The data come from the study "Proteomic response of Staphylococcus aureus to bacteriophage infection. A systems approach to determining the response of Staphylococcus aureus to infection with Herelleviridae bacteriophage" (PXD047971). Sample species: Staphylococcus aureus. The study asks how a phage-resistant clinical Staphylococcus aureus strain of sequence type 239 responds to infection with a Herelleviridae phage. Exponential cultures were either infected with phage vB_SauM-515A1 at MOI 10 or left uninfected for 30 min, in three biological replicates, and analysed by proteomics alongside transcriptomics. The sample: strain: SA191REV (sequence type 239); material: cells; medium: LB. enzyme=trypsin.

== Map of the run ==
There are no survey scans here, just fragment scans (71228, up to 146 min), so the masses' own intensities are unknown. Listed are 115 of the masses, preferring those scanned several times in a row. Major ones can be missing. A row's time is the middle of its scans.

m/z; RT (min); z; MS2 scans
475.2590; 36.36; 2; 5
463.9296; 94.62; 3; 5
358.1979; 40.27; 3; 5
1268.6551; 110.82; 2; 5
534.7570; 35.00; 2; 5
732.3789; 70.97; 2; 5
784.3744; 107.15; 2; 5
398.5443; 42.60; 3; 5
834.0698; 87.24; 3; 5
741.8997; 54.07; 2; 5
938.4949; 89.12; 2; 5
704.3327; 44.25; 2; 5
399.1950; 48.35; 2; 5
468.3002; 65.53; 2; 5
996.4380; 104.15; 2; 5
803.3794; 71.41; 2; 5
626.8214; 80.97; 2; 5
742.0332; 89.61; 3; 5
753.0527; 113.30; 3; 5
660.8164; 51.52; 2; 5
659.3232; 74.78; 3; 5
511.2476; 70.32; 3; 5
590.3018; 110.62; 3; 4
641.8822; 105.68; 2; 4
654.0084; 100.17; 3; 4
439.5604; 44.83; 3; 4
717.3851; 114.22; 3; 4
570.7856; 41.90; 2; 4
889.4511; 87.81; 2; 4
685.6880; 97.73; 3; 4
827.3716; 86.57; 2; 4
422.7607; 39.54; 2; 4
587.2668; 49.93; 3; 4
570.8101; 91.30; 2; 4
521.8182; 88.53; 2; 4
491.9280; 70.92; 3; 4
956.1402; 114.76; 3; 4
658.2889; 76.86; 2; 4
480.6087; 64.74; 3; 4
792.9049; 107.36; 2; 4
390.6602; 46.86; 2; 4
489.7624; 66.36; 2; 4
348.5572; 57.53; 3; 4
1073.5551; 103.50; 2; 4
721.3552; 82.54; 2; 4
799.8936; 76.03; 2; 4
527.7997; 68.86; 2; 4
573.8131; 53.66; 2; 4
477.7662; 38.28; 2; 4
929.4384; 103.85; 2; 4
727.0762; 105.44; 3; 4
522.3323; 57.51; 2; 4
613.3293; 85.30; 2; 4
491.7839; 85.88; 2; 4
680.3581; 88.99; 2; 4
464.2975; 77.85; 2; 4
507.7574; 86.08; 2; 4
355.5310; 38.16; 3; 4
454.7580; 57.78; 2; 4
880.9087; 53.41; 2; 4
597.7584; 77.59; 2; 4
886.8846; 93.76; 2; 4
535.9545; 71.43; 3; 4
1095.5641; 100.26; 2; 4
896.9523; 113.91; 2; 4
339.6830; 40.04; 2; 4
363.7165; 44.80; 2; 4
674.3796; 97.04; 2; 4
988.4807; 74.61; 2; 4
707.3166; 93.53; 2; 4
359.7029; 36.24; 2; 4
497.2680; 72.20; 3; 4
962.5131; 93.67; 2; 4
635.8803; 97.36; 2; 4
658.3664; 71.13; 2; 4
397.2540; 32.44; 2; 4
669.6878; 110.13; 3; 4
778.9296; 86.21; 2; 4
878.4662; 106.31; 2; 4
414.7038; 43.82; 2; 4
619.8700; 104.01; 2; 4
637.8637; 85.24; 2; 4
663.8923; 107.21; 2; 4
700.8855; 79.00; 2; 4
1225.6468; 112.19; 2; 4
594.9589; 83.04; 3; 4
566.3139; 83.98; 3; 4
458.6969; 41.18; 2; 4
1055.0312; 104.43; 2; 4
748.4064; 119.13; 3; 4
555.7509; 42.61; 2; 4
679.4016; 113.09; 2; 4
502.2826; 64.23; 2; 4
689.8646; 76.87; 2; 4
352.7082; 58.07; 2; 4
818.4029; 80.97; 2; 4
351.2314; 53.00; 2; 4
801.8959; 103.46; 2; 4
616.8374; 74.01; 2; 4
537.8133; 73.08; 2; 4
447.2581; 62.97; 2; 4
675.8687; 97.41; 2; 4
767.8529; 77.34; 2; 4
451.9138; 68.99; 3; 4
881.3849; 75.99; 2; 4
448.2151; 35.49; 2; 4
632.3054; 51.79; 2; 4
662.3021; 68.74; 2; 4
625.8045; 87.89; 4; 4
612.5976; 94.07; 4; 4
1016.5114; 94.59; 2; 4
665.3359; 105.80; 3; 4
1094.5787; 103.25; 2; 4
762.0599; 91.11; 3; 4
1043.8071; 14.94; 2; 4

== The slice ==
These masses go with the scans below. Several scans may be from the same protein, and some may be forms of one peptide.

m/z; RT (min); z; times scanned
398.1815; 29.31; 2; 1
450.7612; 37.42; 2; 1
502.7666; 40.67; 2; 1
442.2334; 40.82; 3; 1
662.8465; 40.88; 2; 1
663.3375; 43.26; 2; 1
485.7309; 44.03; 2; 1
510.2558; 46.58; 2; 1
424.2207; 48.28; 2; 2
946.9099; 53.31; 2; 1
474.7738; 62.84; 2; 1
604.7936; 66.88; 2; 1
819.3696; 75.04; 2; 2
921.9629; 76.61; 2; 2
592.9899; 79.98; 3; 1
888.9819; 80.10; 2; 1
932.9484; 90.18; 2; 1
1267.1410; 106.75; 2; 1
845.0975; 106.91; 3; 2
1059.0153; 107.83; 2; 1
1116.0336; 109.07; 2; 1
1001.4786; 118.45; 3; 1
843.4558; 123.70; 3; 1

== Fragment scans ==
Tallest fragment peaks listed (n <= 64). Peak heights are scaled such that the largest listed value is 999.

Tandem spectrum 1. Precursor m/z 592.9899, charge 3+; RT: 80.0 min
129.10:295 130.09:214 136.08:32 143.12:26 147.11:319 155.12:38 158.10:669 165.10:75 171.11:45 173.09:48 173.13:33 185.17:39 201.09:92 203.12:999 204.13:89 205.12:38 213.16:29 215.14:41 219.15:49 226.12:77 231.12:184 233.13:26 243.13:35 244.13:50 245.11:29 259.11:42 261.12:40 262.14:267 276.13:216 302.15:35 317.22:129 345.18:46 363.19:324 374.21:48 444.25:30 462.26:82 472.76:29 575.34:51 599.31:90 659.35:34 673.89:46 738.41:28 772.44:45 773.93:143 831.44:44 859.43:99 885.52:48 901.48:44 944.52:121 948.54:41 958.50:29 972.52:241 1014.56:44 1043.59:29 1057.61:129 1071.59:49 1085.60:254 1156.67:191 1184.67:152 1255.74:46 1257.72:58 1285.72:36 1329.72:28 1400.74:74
Identified fragments: y1+ 147.11, y2+ 262.14, y3+ 363.19, y4+ 462.26, y5+ 575.34, y8+ 948.54, y11++ 673.89, y12++ 738.41, y13++ 773.93, b2+ 231.12, b3+ 302.15, y1-H2O+ 129.10, y1-NH3+ 130.09, y2-H2O+ 244.13, y2-NH3+ 245.11, y3-H2O+ 345.18, y3-H2O++ 173.09, y4-H2O+ 444.25, a2+ 203.12, int VA-CO 143.12, int VA 171.11, int LV-CO 185.17, int AE 201.09, int LV 213.16, int EL-CO 215.14, int PY-CO 233.13, int EL 243.13, int PY 261.12, int PYI 374.21, Y immonium 136.08
Sequences that fit:
- MVAELERPYILVTDK [very strong]
Protein: Chaperonin GroEL (groEL, P63766)

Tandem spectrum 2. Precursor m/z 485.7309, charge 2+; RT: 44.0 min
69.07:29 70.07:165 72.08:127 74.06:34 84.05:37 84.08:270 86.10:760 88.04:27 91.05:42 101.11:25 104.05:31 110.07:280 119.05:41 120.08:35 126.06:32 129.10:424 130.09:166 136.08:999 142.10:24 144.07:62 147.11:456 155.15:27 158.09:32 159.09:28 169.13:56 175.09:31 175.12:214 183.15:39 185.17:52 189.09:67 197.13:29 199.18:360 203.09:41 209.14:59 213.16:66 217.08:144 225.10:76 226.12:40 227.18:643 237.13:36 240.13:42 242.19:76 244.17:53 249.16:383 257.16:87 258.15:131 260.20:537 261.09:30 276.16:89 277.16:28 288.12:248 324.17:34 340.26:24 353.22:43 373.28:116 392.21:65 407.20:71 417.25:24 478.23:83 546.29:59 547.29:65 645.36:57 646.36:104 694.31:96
Identified fragments: y1+ 147.11, y2+ 276.16, y3+ 407.20, y4+ 478.23, y6+ 694.31, b2+ 277.16, y1-H2O+ 129.10, y1-NH3+ 130.09, y2-H2O+ 258.15, a2+ 249.16, int SEA 288.12, E-H2O immonium 84.05, K-NH3 immonium 84.08, L/I immonium 86.10, K immonium 101.11, M immonium 104.05, Y immonium 136.08
Sequences that fit:
- YISEAMEK [very strong]
Protein: Chaperonin GroEL (groEL, P63766)

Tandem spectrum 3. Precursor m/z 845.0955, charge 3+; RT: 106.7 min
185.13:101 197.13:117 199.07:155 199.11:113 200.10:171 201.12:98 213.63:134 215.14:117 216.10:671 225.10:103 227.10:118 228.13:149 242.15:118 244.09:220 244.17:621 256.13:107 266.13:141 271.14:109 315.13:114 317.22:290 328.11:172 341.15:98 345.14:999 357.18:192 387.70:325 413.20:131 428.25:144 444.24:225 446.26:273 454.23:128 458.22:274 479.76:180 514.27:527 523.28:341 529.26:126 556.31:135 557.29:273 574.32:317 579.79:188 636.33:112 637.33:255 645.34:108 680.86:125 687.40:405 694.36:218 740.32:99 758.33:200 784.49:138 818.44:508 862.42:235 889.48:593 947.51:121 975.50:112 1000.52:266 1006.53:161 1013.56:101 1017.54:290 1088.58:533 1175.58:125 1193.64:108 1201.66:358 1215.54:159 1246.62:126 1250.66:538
Identified fragments: y3+ 317.22, y4+ 446.26, y5+ 574.32, y6+ 687.40, y7+ 818.44, y8+ 889.48, y9+ 1017.54, y10+ 1088.58, y11+ 1201.66, b2+ 216.10, b3+ 345.14, b4+ 458.22, b5+ 529.26, b8+ 758.33, y4-H2O+ 428.25, y5-H2O+ 556.31, y5-NH3+ 557.29, y9-NH3+ 1000.52, b2-NH3+ 199.07, b3-NH3+ 328.11, b8-H2O+ 740.32, b13-H2O+ 1215.54, int IA 185.13, int AQ 200.10, int TV 201.12, int IQ 242.15, int NE 244.09, int AQA 271.14, int QEG 315.13, int NEI 357.18
Sequences that fit:
- TNEIAGDGTTTATVLAQAMIQEGLK [very strong]
Protein: Chaperonin GroEL (groEL, P63766)

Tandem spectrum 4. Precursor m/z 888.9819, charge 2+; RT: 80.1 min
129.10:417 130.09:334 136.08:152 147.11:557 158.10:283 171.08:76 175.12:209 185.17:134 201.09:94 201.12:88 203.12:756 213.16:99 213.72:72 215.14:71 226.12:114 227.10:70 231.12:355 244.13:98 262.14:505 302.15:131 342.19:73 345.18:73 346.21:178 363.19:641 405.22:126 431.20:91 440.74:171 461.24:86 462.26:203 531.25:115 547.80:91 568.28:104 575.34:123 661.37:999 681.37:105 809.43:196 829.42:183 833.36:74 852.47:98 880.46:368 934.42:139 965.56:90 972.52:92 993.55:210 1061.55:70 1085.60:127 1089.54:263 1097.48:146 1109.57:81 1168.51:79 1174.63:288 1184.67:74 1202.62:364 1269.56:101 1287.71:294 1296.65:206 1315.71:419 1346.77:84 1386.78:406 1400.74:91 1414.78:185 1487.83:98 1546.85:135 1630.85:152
Same neutral mass as scan 1, in a different charge state and at about the same time. Shared peaks include that scan's b2+, b3+, y1+, y2+, y3+, y4+ and y5+.
Identified fragments: y1+ 147.11, y2+ 262.14, y3+ 363.19, y4+ 462.26, y5+ 575.34, y11+ 1346.77, y13+ 1546.85, b2+ 231.12, b3+ 302.15, b4+ 431.20, b7+ 829.42, b9+ 1089.54, b10+ 1202.62, b11+ 1315.71, b12+ 1414.78, b14+ 1630.85, y1-H2O+ 129.10, y1-NH3+ 130.09, y2-H2O+ 244.13, y3-H2O+ 345.18, a2+ 203.12, a9+ 1061.55, a10+ 1174.63, a11+ 1287.71, a12+ 1386.78, precursor-NH3++ 880.46, int LV-CO 185.17, int AE 201.09, int VT 201.12, int LV 213.16, Y immonium 136.08
Sequences that fit:
- MVAELERPYILVTDK [very strong]
Protein: Chaperonin GroEL (groEL, P63766)
Further peaks fit a co-eluting peptide: NARPEIQALTSDVTAYTNEEDGAAK, charge 3, m/z 888.76; its peaks: b3+ 342.19, y4+ 346.21, y5+ 461.24, b5+ 568.28, b6+ 681.37, b7+ 809.43, y8+ 833.36, y9+ 934.42, b9+ 993.55, y10+ 1097.48, y11+ 1168.51, y12+ 1269.56, b12+ 1296.65

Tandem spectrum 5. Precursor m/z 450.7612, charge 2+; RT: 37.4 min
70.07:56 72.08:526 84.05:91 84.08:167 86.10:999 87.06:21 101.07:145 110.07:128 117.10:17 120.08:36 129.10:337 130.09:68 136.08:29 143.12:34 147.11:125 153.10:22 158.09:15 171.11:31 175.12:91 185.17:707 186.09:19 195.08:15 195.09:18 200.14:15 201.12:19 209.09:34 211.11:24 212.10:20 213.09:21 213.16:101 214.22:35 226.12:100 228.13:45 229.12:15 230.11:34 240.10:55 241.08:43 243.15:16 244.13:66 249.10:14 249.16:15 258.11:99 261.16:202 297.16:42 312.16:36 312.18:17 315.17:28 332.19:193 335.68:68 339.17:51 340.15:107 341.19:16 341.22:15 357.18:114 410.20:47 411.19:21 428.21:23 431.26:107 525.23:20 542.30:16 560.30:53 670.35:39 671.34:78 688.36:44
Identified fragments: y1+ 147.11, y2+ 261.16, y3+ 332.19, y4+ 431.26, y5+ 560.30, y6+ 688.36, b2+ 213.16, b3+ 341.22, y1-H2O+ 129.10, y1-NH3+ 130.09, y2-H2O+ 243.15, y2-NH3+ 244.13, y3-NH3+ 315.17, y5-H2O+ 542.30, y6-H2O+ 670.35, y6-NH3+ 671.34, y6-H2O++ 335.68, a2+ 185.17, int VA-CO 143.12, int AN-CO 158.09, int VA 171.11, int AN 186.09, int VQ-CO 200.14, int EV-CO 201.12, int EV-H2O 211.11, int VQ 228.13, int EV 229.12, int QE-CO 230.11, int QE-H2O 240.10, int QE 258.11, int VQE-H2O 339.17, int VQE 357.18, int QEVA 428.21, V immonium 72.08, E-H2O immonium 84.05, K-NH3 immonium 84.08, L/I immonium 86.10, N immonium 87.06, Q immonium 101.07
Sequences that fit:
- LVQEVANK [very strong]
Protein: Chaperonin GroEL (groEL, P63766)

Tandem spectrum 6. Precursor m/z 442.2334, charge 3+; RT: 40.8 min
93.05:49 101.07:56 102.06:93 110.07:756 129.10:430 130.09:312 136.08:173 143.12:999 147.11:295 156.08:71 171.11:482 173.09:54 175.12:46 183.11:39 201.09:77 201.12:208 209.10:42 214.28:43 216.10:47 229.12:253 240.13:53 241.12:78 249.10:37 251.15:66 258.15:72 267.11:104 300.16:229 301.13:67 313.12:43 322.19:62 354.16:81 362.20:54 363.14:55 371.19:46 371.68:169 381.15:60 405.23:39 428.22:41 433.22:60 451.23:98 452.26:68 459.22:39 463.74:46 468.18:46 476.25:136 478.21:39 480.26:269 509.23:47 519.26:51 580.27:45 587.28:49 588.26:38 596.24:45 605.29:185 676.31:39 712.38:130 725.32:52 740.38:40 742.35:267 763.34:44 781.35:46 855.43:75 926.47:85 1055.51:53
Identified fragments: y1+ 147.11, y3+ 362.20, y4+ 476.25, y5+ 605.29, y6+ 742.35, y6++ 371.68, y7+ 855.43, y7++ 428.22, y8+ 926.47, y8++ 463.74, y9+ 1055.51, b2+ 171.11, y1-H2O+ 129.10, y1-NH3+ 130.09, y2-NH3+ 258.15, y3-NH3++ 173.09, y4-NH3+ 459.22, y5-H2O+ 587.28, y5-NH3+ 588.26, y6-NH3+ 725.32, y9-H2O++ 519.26, a2+ 143.12, int EA 201.09, int VE-CO 201.12, int SQ 216.10, int VE 229.12, int HE-H2O 249.10, int LH 251.15, int HE 267.11, int AVE 300.16, int ALH 322.19, int HEN-H2O 363.14, int AVEA 371.19, int HEN 381.15, int EALH 451.23, int HENS 468.18, Q immonium 101.07, E immonium 102.06, H immonium 110.07
Sequences that fit:
- VAVEALHENSQK [very strong]
Protein: Chaperonin GroEL (groEL, P63766)

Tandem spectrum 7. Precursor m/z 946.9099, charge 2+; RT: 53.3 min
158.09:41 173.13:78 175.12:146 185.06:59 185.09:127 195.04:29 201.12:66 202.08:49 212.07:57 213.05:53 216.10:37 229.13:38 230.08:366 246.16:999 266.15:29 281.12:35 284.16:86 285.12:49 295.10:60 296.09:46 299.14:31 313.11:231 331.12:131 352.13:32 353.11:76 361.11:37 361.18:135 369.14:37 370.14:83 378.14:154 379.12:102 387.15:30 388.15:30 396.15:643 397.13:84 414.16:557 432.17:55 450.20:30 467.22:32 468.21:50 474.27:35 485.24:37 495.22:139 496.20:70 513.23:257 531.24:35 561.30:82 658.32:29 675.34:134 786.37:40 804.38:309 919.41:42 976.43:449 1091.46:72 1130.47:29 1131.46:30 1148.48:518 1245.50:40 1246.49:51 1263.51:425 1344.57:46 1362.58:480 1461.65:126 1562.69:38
Identified fragments: y1+ 175.12, y2+ 246.16, y3+ 361.18, y4+ 474.27, y5+ 561.30, y6+ 675.34, y7+ 804.38, y8+ 919.41, y9+ 976.43, y10+ 1091.46, y11+ 1148.48, y12+ 1263.51, y13+ 1362.58, y14+ 1461.65, y15+ 1562.69, b2+ 230.08, b3+ 331.12, b4+ 432.17, b5+ 531.24, y1-NH3+ 158.09, y2-NH3+ 229.13, y6-NH3+ 658.32, y7-H2O+ 786.37, y11-H2O+ 1130.47, y11-NH3+ 1131.46, y12-H2O+ 1245.50, y12-NH3+ 1246.49, y13-H2O+ 1344.57, b2-H2O+ 212.07, b2-NH3+ 213.05, b3-H2O+ 313.11, b4-H2O+ 414.16, b5-H2O+ 513.23, a2+ 202.08, int TV-CO 173.13, int TV 201.12, int NT 216.10, int VDGD 387.15
Sequences that fit:
- DNTTVVDGDGDENSIDAR [very strong]
Protein: Chaperonin GroEL (groEL, P63766)

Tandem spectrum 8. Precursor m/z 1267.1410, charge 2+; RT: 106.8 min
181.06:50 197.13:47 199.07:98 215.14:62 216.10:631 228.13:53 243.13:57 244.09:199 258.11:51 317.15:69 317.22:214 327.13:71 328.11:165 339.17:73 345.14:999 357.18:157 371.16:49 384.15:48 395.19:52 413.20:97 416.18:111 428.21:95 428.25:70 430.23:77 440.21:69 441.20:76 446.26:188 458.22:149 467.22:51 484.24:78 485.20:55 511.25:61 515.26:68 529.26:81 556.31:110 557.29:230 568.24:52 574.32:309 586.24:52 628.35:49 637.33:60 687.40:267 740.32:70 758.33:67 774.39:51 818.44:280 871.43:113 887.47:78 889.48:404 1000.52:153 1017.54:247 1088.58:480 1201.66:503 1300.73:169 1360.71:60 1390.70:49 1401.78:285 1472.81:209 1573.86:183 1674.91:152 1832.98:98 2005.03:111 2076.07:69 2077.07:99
Same neutral mass as scan 3, in a different charge state and at about the same time. The peaks in common include that scan's y4+, y5+, y6+, y7+, y8+, y9+, y10+ and y11+.
Identified fragments: y3+ 317.22, y4+ 446.26, y5+ 574.32, y6+ 687.40, y7+ 818.44, y8+ 889.48, y9+ 1017.54, y10+ 1088.58, y11+ 1201.66, y12+ 1300.73, y13+ 1401.78, y14+ 1472.81, y15+ 1573.86, y16+ 1674.91, y18+ 1832.98, y20+ 2005.03, y21+ 2076.07, b2+ 216.10, b3+ 345.14, b4+ 458.22, b5+ 529.26, b8+ 758.33, y4-H2O+ 428.25, y5-H2O+ 556.31, y5-NH3+ 557.29, y9-NH3+ 1000.52, b2-NH3+ 199.07, b3-H2O+ 327.13, b3-NH3+ 328.11, b4-H2O+ 440.21, b4-NH3+ 441.20, b5-H2O+ 511.25, b8-H2O+ 740.32, a3+ 317.15, a4+ 430.23, int EI-CO 215.14, int EI 243.13, int NE 244.09, int QE 258.11, int NEI-H2O 339.17, int NEI 357.18, int NEIA 428.21, y21+ 13C 2077.07
Sequences that fit:
- TNEIAGDGTTTATVLAQAMIQEGLK [very strong]
Protein: Chaperonin GroEL (groEL, P63766)

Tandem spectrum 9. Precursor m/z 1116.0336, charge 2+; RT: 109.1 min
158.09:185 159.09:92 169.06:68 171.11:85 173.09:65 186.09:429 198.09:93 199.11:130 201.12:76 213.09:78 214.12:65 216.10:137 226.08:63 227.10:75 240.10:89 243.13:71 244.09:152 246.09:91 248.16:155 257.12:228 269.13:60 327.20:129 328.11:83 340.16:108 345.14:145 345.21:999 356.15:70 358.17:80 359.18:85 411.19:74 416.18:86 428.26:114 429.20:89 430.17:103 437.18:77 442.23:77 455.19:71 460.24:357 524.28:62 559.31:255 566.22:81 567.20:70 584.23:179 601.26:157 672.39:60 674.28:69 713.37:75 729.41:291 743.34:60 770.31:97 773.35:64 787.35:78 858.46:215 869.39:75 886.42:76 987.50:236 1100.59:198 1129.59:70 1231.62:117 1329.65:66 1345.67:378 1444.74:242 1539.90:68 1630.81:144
Identified fragments: y2+ 248.16, y3+ 345.21, y4+ 460.24, y5+ 559.31, y6+ 672.39, y7+ 729.41, y8+ 858.46, y9+ 987.50, y10+ 1100.59, y11+ 1231.62, y12+ 1345.67, y13+ 1444.74, y14+ 1630.81, b2+ 186.09, b3+ 257.12, b4+ 358.17, b6+ 601.26, y3-H2O+ 327.20, y4-H2O+ 442.23, b2-NH3+ 169.06, b3-NH3+ 240.10, b4-H2O+ 340.16, b5-NH3+ 455.19, b6-NH3+ 584.23, b7-NH3+ 770.31, a2+ 158.09, int GI 171.11, int AT 173.09, int TN-H2O 198.09, int PT 199.11, int DP 213.09, int VN 214.12, int TN 216.10, int NE-H2O 226.08, int LE 243.13, int NE 244.09, int NM 246.09, int TNE 345.14, int NML 359.18, int ATNE 416.18, int LEEG 429.20, int NEW 430.17, W immonium 159.09
Sequences that fit:
- NAATNEWVNMLEEGIVDPTK [very strong]
Protein: a variant or close relative of Chaperonin GroEL (groEL, P63766)

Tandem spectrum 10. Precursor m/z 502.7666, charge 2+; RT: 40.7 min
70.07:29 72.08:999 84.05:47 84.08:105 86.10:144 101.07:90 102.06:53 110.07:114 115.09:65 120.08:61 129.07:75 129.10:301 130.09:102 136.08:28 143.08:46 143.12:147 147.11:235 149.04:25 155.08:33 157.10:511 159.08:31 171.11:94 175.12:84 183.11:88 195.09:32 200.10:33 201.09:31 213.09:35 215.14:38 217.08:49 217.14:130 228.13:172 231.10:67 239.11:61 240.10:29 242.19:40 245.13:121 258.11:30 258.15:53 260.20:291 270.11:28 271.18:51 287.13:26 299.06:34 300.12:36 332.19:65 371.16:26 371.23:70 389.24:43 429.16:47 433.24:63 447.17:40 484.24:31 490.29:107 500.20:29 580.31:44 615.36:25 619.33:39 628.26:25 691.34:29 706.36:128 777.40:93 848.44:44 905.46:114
Identified fragments: y1+ 147.11, y2+ 260.20, y3+ 389.24, y4+ 490.29, y5+ 619.33, y6+ 706.36, y7+ 777.40, y8+ 848.44, y9+ 905.46, b2+ 157.10, b3+ 228.13, y1-NH3+ 130.09, y2-H2O+ 242.19, y3-H2O+ 371.23, a2+ 129.10, int GA-CO 101.07, int AA-CO 115.09, int GA 129.07, int AA 143.08, int AS 159.08, int GAA 200.10, int ET-H2O 213.09, int SE 217.08, int ET 231.10, int GAAS 287.13, int SETE 447.17, V immonium 72.08, E-H2O immonium 84.05, K-NH3 immonium 84.08, L/I immonium 86.10, E immonium 102.06
Sequences that fit:
- VGAASETELK [very strong]
Protein: Chaperonin GroEL (groEL, P63766)

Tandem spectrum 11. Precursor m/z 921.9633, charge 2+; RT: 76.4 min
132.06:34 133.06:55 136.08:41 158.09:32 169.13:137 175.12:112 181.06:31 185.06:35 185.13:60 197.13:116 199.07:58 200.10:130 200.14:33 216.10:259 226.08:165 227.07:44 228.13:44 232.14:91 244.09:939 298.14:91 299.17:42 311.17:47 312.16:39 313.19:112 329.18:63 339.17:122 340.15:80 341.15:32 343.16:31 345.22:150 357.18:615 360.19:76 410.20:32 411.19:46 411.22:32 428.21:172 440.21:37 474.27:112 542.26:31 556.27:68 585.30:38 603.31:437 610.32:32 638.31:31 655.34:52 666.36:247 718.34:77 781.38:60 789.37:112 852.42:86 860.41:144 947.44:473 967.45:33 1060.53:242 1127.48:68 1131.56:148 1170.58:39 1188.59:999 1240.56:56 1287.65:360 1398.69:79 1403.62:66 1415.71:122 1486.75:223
Identified fragments: y1+ 175.12, y2+ 232.14, y3+ 345.22, y4+ 474.27, y5+ 603.31, y6+ 718.34, y7+ 789.37, y8+ 860.41, y9+ 947.44, y10+ 1060.53, y11+ 1131.56, y12+ 1188.59, y13+ 1287.65, y14+ 1415.71, y15+ 1486.75, b2+ 244.09, b3+ 357.18, b4+ 428.21, b5+ 556.27, b6+ 655.34, y1-NH3+ 158.09, y5-H2O+ 585.30, y12-H2O+ 1170.58, y14-NH3+ 1398.69, b2-H2O+ 226.08, b2-NH3+ 227.07, b3-H2O+ 339.17, b3-NH3+ 340.15, b4-H2O+ 410.20, b4-NH3+ 411.19, b6-NH3+ 638.31, a2+ 216.10, a3+ 329.18, int IA 185.13, int AQ 200.10, int QV-CO 200.14, int QV 228.13, int AQV 299.17, int IAQ 313.19
Sequences that fit:
- NEIAQVGAISAADEEIGR [very strong]
Protein: Chaperonin GroEL (groEL, P63766)

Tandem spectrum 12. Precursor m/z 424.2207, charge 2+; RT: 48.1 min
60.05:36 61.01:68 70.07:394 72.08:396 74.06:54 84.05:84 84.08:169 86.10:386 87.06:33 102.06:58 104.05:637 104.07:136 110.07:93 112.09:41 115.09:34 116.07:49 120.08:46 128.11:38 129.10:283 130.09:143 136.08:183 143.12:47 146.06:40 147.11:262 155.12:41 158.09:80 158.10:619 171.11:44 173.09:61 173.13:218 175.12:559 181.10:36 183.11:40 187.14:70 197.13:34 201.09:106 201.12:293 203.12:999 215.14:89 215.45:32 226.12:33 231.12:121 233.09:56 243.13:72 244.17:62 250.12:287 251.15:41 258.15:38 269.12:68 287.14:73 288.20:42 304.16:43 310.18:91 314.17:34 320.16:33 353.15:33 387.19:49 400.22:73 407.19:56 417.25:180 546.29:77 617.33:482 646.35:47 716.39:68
Compared with scan 4, the neutral mass is about 929.52 Da lighter. The peaks in common include that scan's b2+. Shifted by that mass: scan 4's y11+ to 417.25 (y3+ here), y13+ to 617.33 (y5+ here).
Identified fragments: y1+ 175.12, y2+ 304.16, y3+ 417.25, y4+ 546.29, y5+ 617.33, y6+ 716.39, b2+ 231.12, y1-NH3+ 158.09, y2-NH3+ 287.14, y3-NH3+ 400.22, a2+ 203.12, int VA-CO 143.12, int VA 171.11, int AE-CO 173.09, int AE 201.09, int EL-CO 215.14, int EL 243.13, int AEL 314.17, V immonium 72.08, E-H2O immonium 84.05, L/I immonium 86.10, E immonium 102.06, M immonium 104.05, R-NH3 immonium 112.09
Sequences that fit:
- MVAELER [very strong]
Protein: Chaperonin GroEL (groEL, P63766)

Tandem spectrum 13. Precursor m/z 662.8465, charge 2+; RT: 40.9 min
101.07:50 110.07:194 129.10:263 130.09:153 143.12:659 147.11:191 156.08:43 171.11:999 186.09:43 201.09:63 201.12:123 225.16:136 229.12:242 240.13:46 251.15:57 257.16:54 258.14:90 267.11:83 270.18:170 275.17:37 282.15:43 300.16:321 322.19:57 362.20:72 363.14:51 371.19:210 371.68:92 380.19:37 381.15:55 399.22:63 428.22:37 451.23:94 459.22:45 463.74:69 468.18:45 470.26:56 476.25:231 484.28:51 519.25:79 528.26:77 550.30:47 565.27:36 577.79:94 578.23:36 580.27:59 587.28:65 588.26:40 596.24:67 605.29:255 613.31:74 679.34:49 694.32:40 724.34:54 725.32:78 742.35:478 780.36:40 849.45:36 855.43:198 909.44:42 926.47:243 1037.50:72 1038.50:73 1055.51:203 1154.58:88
Same neutral mass as scan 6, at another charge and at about the same time. Shared peaks include scan 6's y5+, y6+, y6++, y7+, y7++, y8+, y8++ and y9+.
Identified fragments: y1+ 147.11, y2+ 275.17, y3+ 362.20, y4+ 476.25, y5+ 605.29, y6+ 742.35, y6++ 371.68, y7+ 855.43, y7++ 428.22, y8+ 926.47, y8++ 463.74, y9+ 1055.51, y9++ 528.26, y10+ 1154.58, y10++ 577.79, y11++ 613.31, b2+ 171.11, b3+ 270.18, b4+ 399.22, b5+ 470.26, b8+ 849.45, y1-H2O+ 129.10, y1-NH3+ 130.09, y2-H2O+ 257.16, y2-NH3+ 258.14, y4-NH3+ 459.22, y5-H2O+ 587.28, y5-NH3+ 588.26, y6-H2O+ 724.34, y6-NH3+ 725.32, y8-NH3+ 909.44, y9-H2O+ 1037.50, y9-H2O++ 519.25, a2+ 143.12, int EA 201.09, int VE-CO 201.12, int VE 229.12, int LH 251.15, int HE 267.11, int AVE-H2O 282.15, int AVE 300.16, int ALH 322.19, int HEN-H2O 363.14, int AVEA 371.19, int LHE 380.19, int HEN 381.15, int EALH 451.23, int HENS 468.18, Q immonium 101.07, H immonium 110.07
Sequences that fit:
- VAVEALHENSQK [very strong]
Protein: Chaperonin GroEL (groEL, P63766)

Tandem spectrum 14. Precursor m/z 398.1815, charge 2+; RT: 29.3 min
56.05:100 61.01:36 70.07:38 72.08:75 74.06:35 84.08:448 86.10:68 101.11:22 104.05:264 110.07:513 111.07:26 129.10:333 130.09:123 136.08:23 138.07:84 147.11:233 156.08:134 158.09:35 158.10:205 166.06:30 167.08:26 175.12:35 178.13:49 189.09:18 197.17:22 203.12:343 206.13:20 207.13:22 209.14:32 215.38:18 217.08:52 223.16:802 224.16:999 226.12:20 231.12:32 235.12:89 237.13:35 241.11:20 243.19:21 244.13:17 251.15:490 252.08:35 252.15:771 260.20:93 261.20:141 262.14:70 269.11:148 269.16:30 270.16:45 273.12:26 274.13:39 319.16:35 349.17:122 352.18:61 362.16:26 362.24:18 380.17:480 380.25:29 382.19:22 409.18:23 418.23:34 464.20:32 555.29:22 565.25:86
Identified fragments: y1+ 147.11, y2+ 262.14, y3+ 349.17, y4+ 464.20, y5+ 565.25, b2+ 231.12, y1-H2O+ 129.10, y1-NH3+ 130.09, y2-H2O+ 244.13, a2+ 203.12, V immonium 72.08, T immonium 74.06, K-NH3 immonium 84.08, K immonium 101.11, M immonium 104.05
Sequences that fit:
- MVTDSDK [moderate]
Protein: Chaperonin GroEL (groEL, P63766), if the peptide is right

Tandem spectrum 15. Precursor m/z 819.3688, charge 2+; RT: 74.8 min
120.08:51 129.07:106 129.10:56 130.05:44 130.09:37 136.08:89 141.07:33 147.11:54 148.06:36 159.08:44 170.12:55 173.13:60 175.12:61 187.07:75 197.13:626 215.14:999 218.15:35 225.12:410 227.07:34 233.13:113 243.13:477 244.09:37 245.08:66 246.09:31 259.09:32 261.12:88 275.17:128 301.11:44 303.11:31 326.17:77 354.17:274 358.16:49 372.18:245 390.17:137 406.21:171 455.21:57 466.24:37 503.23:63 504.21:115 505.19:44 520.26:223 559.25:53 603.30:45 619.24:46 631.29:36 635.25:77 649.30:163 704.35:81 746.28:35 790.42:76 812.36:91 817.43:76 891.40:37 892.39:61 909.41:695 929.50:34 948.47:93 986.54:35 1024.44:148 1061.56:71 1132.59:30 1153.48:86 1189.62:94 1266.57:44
Identified fragments: y1+ 147.11, y2+ 218.15, y3+ 275.17, y4+ 406.21, y5+ 520.26, y6+ 649.30, y7+ 812.36, y8+ 909.41, y8++ 455.21, y9+ 1024.44, y10+ 1153.48, y11+ 1266.57, b2+ 243.13, b3+ 372.18, y1-H2O+ 129.10, y1-NH3+ 130.09, y5-NH3+ 503.23, y6-H2O+ 631.29, y8-H2O+ 891.40, y8-NH3+ 892.39, y9-NH3++ 504.21, b2-H2O+ 225.12, b3-H2O+ 354.17, a2+ 215.14, int GA 129.07, int ED-H2O 227.07, int PY-CO 233.13, int EN 244.09, int ED 245.08, int NM 246.09, int PY 261.12, int NMG 303.11, int LED 358.16, int PYE 390.17, int PYENM 635.25, Y immonium 136.08
Sequences that fit:
- EIELEDPYENMGAK [very strong]
Protein: Chaperonin GroEL (groEL, P63766)
Further peaks fit a co-eluting peptide: GENFGALMITHYQR, charge 2, m/z 818.90; its peaks: y1+ 175.12, b2+ 187.07, b3+ 301.11, y3+ 466.24, y4+ 603.30, y5+ 704.35, y6+ 817.43, y7+ 948.47, y8+ 1061.56, y9+ 1132.59, y10+ 1189.62

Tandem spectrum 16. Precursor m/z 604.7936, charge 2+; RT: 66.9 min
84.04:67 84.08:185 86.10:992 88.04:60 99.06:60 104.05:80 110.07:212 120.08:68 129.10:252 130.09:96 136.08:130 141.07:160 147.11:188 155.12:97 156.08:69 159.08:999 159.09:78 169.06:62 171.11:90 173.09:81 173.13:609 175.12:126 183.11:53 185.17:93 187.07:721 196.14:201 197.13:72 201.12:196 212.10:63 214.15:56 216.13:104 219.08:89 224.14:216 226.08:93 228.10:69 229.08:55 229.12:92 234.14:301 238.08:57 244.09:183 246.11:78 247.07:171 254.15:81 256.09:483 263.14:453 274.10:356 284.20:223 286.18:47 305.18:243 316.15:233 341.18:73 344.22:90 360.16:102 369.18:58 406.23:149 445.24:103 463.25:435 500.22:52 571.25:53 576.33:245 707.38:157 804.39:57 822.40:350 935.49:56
Identified fragments: y1+ 147.11, y2+ 234.14, y3+ 305.18, y4+ 406.23, y5+ 463.25, y6+ 576.33, y7+ 707.38, y8+ 822.40, y9+ 935.49, b2+ 187.07, b3+ 274.10, y1-H2O+ 129.10, y1-NH3+ 130.09, y2-H2O+ 216.13, y5-H2O+ 445.24, y8-H2O+ 804.39, b2-H2O+ 169.06, b3-H2O+ 256.09, b4-H2O+ 369.18, a1+ 88.04, a2+ 159.08, a3+ 246.11, int LG 171.11, int TA 173.09, int SI-CO 173.13, int SI-H2O 183.11, int SI 201.12, int DM-CO 219.08, int ID 229.12, int DM 247.07, int SID 316.15, int IDM 360.16, K-NH3 immonium 84.08, L/I immonium 86.10, M immonium 104.05
Sequences that fit:
- DASIDMLGTASK [very strong]
Protein: Chaperonin GroEL (groEL, P63766)

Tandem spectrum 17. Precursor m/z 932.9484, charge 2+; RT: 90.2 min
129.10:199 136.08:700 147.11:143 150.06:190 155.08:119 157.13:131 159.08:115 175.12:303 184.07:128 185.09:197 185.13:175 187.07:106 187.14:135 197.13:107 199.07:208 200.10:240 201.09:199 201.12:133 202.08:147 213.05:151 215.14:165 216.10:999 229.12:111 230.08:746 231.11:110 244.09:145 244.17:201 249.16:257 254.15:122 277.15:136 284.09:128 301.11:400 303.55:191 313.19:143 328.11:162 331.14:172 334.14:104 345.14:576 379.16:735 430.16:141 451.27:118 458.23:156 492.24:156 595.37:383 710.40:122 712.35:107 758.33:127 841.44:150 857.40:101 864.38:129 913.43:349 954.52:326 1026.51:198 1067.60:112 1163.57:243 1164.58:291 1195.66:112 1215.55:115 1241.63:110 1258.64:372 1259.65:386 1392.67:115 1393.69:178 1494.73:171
Against scan 3, the neutral mass is about 668.38 Da lighter. The peaks in common include scan 3's b2+, b3+, b4+ and b8+. Moved by the same mass: that scan's y7+ to 150.06 (y1+ here).
Identified fragments: y1+ 150.06, b2+ 216.10, b3+ 345.14, b4+ 458.23, b8+ 758.33, y3-H2O+ 331.14, b2-NH3+ 199.07, b3-NH3+ 328.11, b13-H2O+ 1215.55
Sequences that fit:
- TNEIAGDGTTTATVLAQAM [moderate]
Protein: Chaperonin GroEL (groEL, P63766), if the peptide is right

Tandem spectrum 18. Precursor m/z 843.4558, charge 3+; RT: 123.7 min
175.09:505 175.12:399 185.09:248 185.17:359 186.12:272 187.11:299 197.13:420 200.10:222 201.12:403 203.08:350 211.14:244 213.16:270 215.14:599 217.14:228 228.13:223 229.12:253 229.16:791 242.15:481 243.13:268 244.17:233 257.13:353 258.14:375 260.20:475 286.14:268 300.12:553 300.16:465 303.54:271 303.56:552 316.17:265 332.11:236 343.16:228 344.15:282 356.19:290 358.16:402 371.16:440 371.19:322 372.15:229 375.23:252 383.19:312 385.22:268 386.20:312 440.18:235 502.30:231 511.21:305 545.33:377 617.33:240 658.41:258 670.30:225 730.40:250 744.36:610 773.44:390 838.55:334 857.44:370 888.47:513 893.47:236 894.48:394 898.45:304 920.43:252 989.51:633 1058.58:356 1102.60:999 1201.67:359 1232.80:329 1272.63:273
Identified fragments: y2+ 260.20, y3+ 375.23, y5+ 545.33, y6+ 658.41, y7+ 773.44, y8+ 888.47, y9+ 989.51, y10+ 1102.60, y11+ 1201.67, b2+ 203.08, b3+ 316.17, b7+ 744.36, b8+ 857.44, a2+ 175.09, int GAQ 257.13, int DLG 286.14, int DLA 300.16, int TDD 332.11, int DDL 344.15, int GAQV 356.19, int LED 358.16
Sequences that fit:
- AMLEDLAILTGAQVITDDLGLDLK [very strong]
Protein: Chaperonin GroEL (groEL, P63766)

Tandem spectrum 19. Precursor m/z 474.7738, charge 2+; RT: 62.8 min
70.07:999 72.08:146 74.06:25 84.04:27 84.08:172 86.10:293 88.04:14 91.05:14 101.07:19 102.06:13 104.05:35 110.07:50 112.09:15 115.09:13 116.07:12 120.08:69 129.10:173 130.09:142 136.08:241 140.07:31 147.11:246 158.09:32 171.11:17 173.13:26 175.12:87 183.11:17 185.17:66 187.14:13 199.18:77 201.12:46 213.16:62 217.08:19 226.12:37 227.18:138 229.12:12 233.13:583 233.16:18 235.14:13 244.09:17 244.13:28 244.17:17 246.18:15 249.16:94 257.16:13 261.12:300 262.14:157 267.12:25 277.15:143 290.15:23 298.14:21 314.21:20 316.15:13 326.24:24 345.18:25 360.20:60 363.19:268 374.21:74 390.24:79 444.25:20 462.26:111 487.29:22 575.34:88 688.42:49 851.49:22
Against scan 1, the neutral mass is about 828.41 Da lighter. Shared peaks include that scan's y1+, y2+, y3+, y4+ and y5+.
Identified fragments: y1+ 147.11, y2+ 262.14, y3+ 363.19, y4+ 462.26, y5+ 575.34, y6+ 688.42, y7+ 851.49, b2+ 261.12, b3+ 374.21, b4+ 487.29, y1-H2O+ 129.10, y1-NH3+ 130.09, y2-H2O+ 244.13, y3-H2O+ 345.18, y4-H2O+ 444.25, a2+ 233.13, int VT-CO 173.13, int VT-H2O 183.11, int LV-CO 185.17, int IL-CO 199.18, int VT 201.12, int LV 213.16, int TD 217.08, int IL 227.18, int YI-CO 249.16, int YI 277.15, int VTD-H2O 298.14, int LVT 314.21, int VTD 316.15, int ILV 326.24, int YIL 390.24, P immonium 70.07, V immonium 72.08, T immonium 74.06, K-NH3 immonium 84.08, L/I immonium 86.10, D immonium 88.04, Y immonium 136.08
Sequences that fit:
- PYILVTDK [very strong]
Protein: Chaperonin GroEL (groEL, P63766)

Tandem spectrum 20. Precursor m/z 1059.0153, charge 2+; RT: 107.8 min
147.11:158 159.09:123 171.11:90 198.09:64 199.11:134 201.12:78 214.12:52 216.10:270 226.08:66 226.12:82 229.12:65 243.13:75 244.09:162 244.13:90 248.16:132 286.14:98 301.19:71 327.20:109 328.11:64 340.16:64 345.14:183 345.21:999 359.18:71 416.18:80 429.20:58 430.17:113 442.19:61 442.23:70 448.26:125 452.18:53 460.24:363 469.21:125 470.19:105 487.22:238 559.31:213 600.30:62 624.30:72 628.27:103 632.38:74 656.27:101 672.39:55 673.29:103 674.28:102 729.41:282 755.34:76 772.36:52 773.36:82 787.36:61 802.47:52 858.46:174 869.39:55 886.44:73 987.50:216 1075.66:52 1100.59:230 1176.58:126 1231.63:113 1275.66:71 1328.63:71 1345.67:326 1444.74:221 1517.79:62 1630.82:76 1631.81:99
Against scan 9, the neutral mass is about 114.04 Da lighter. Shared peaks include that scan's y7+, y8+, y9+, y10+, y11+, y12+, y13+ and y14+. Shifted by that mass: scan 9's b4+ to 244.13 (b3+ here), b6+ to 487.22 (b5+ here).
Identified fragments: y1+ 147.11, y2+ 248.16, y3+ 345.21, y4+ 460.24, y5+ 559.31, y6+ 672.39, y7+ 729.41, y8+ 858.46, y9+ 987.50, y10+ 1100.59, y11+ 1231.63, y12+ 1345.67, y13+ 1444.74, y14+ 1630.82, b3+ 244.13, b5+ 487.22, b6+ 673.29, b7+ 772.36, y3-H2O+ 327.20, y4-H2O+ 442.23, y12-NH3+ 1328.63, b3-H2O+ 226.12, b4-H2O+ 340.16, b5-H2O+ 469.21, b5-NH3+ 470.19, b6-NH3+ 656.27, b7-NH3+ 755.34, int GI 171.11, int TN-H2O 198.09, int PT 199.11, int VN 214.12, int TN 216.10, int NE-H2O 226.08, int LE 243.13, int NE 244.09, int TNE 345.14, int NML 359.18, int ATNE 416.18, int LEEG 429.20, int NEW 430.17, W immonium 159.09, y14+ 13C 1631.81
Sequences that fit:
- AATNEWVNMLEEGIVDPTK [very strong]
Protein: a variant or close relative of Chaperonin GroEL (groEL, P63766)

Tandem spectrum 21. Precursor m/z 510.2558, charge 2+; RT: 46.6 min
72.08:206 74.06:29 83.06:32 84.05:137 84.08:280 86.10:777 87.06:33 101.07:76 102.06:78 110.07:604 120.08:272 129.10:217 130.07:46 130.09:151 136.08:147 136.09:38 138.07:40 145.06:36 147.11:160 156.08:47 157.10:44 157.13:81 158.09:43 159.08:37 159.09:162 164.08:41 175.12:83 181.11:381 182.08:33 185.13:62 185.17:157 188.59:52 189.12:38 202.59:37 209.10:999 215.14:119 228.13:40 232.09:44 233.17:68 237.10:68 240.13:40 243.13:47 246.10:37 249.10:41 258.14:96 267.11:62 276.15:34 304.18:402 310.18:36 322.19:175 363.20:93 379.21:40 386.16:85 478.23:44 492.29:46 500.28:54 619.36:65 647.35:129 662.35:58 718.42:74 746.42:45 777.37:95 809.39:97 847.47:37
Identified fragments: y1+ 175.12, y3+ 363.20, y4+ 478.23, y6+ 662.35, y7+ 777.37, b2+ 243.13, y1-NH3+ 158.09, a2+ 215.14, T immonium 74.06, E-H2O immonium 84.05, L/I immonium 86.10, E immonium 102.06
Sequences that fit:
- IEDALN(+0.98)STR [weak]
Protein: Chaperonin GroEL (groEL, P63766), if the peptide is right

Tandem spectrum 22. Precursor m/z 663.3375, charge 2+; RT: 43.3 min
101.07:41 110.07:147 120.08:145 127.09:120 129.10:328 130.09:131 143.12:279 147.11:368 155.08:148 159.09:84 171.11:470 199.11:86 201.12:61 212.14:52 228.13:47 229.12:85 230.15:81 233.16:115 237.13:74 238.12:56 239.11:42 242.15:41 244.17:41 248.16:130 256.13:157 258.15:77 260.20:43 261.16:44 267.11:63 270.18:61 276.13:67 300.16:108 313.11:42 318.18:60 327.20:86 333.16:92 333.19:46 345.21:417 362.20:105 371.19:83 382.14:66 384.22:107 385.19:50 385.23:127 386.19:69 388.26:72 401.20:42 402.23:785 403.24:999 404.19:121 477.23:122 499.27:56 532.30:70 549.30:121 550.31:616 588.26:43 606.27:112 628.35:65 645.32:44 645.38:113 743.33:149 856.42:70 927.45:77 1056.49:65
Against scan 13, this peptide measures about 0.98 Da heavier. Shared peaks include that scan's b2+, b3+, y1+ and y3+. Moved by the same mass: scan 13's y4+ to 477.23, y5+ to 606.27, y6+ to 743.33, y7+ to 856.42, y8+ to 927.45.
Identified fragments: y1+ 147.11, y3+ 362.20, y4+ 477.23, y5+ 606.27, y6+ 743.33, y7+ 856.42, y8+ 927.45, y9+ 1056.49, b2+ 171.11, b3+ 270.18, y1-H2O+ 129.10, y1-NH3+ 130.09, y2-NH3+ 258.15, y5-H2O+ 588.26, a2+ 143.12, int AVE 300.16, int AVEA 371.19, int HEN(+0.98) 382.14, Q immonium 101.07, H immonium 110.07
Sequences that fit:
- VAVEALHEN(+0.98)SQK [strong]
- VAVEALHENSQ(+0.98)K [very weak]
Localization is not certain.
Protein: Chaperonin GroEL (groEL, P63766)

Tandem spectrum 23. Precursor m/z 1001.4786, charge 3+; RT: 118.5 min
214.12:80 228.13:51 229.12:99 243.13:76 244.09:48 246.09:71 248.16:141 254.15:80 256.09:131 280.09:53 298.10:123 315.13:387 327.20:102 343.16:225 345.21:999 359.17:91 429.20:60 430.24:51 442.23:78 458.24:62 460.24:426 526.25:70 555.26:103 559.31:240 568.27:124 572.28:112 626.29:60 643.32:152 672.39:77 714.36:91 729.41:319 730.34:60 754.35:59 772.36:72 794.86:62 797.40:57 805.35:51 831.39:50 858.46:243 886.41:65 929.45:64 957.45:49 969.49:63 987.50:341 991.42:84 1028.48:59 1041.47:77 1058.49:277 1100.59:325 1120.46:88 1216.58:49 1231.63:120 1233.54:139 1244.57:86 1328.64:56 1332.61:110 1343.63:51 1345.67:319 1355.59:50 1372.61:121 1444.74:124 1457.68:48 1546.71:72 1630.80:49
Relative to scan 9, this peptide measures about 771.36 Da heavier. Shared peaks include scan 9's y7+, y8+, y9+, y10+, y11+, y12+, y13+ and y14+. Moved by the same mass: that scan's b2+ to 957.45 (b10+ here), b3+ to 1028.48 (b11+ here), b6+ to 1372.61 (b14+ here).
Identified fragments: y2+ 248.16, y3+ 345.21, y4+ 460.24, y5+ 559.31, y6+ 672.39, y7+ 729.41, y8+ 858.46, y9+ 987.50, y10+ 1100.59, y11+ 1231.63, y12+ 1345.67, y13+ 1444.74, y14+ 1630.80, b3+ 315.13, b6+ 568.27, b8+ 772.36, b9+ 886.41, b10+ 957.45, b11+ 1028.48, b14+ 1372.61, y3-H2O+ 327.20, y4-H2O+ 442.23, y9-H2O+ 969.49, y12-NH3+ 1328.64, y13-NH3++ 714.36, b3-NH3+ 298.10, b8-H2O+ 754.35, b14-NH3+ 1355.59, int VN 214.12, int LE 243.13, int NE 244.09, int NM 246.09, int PGV 254.15, int NML 359.17, int LEEG 429.20, int VNML 458.24, int PGVGFN 572.28
Sequences that fit:
- NAEPGVGFNAATNEWVNMLEEGIVDPTK [very strong]
Protein: a variant or close relative of Chaperonin GroEL (groEL, P63766)
Further peaks fit a co-eluting peptide: DLNIDVVLEC(+57.02)TGFYTDK, charge 2, m/z 1001.48; its peaks: b2+ 229.12, b3+ 343.16, y4+ 526.25, y6+ 730.34, y7+ 831.39, y8+ 991.42, y9+ 1120.46, y10+ 1233.54, y11+ 1332.61, y13+ 1546.71

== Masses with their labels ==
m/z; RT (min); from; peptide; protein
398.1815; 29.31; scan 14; MVTDSDK (uncertain); groEL, if the peptide is right
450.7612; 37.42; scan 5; LVQEVANK; groEL
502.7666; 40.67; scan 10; VGAASETELK; groEL
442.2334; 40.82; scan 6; VAVEALHENSQK; groEL
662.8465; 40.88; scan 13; VAVEALHENSQK; groEL
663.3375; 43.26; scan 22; VAVEALHEN(+0.98)SQK (site uncertain); groEL
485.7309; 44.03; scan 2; YISEAMEK; groEL
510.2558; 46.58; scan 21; IEDALN(+0.98)STR (uncertain); groEL, if the peptide is right
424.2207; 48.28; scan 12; MVAELER; groEL
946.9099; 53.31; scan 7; DNTTVVDGDGDENSIDAR; groEL
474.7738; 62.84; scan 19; PYILVTDK; groEL
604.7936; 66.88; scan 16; DASIDMLGTASK; groEL
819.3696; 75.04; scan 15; EIELEDPYENMGAK; groEL
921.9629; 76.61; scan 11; NEIAQVGAISAADEEIGR; groEL
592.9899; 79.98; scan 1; MVAELERPYILVTDK; groEL
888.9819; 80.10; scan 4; MVAELERPYILVTDK; groEL
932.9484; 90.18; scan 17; TNEIAGDGTTTATVLAQAM (uncertain); groEL, if the peptide is right
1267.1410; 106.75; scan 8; TNEIAGDGTTTATVLAQAMIQEGLK; groEL
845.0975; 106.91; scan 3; TNEIAGDGTTTATVLAQAMIQEGLK; groEL
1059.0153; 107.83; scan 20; AATNEWVNMLEEGIVDPTK; a variant or close relative of groEL
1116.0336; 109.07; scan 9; NAATNEWVNMLEEGIVDPTK; a variant or close relative of groEL
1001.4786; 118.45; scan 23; NAEPGVGFNAATNEWVNMLEEGIVDPTK; a variant or close relative of groEL
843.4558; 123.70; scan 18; AMLEDLAILTGAQVITDDLGLDLK; groEL

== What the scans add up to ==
- Scans 1, 2, 3, 4, 5, 6, 7, 8, 9, 10, 11, 12, 13, 15, 16, 18, 19, 20, 22 and 23: 16 peptides of Chaperonin GroEL (groEL, P63766) or of its close relatives. Scans 14, 17 and 21 may belong here too.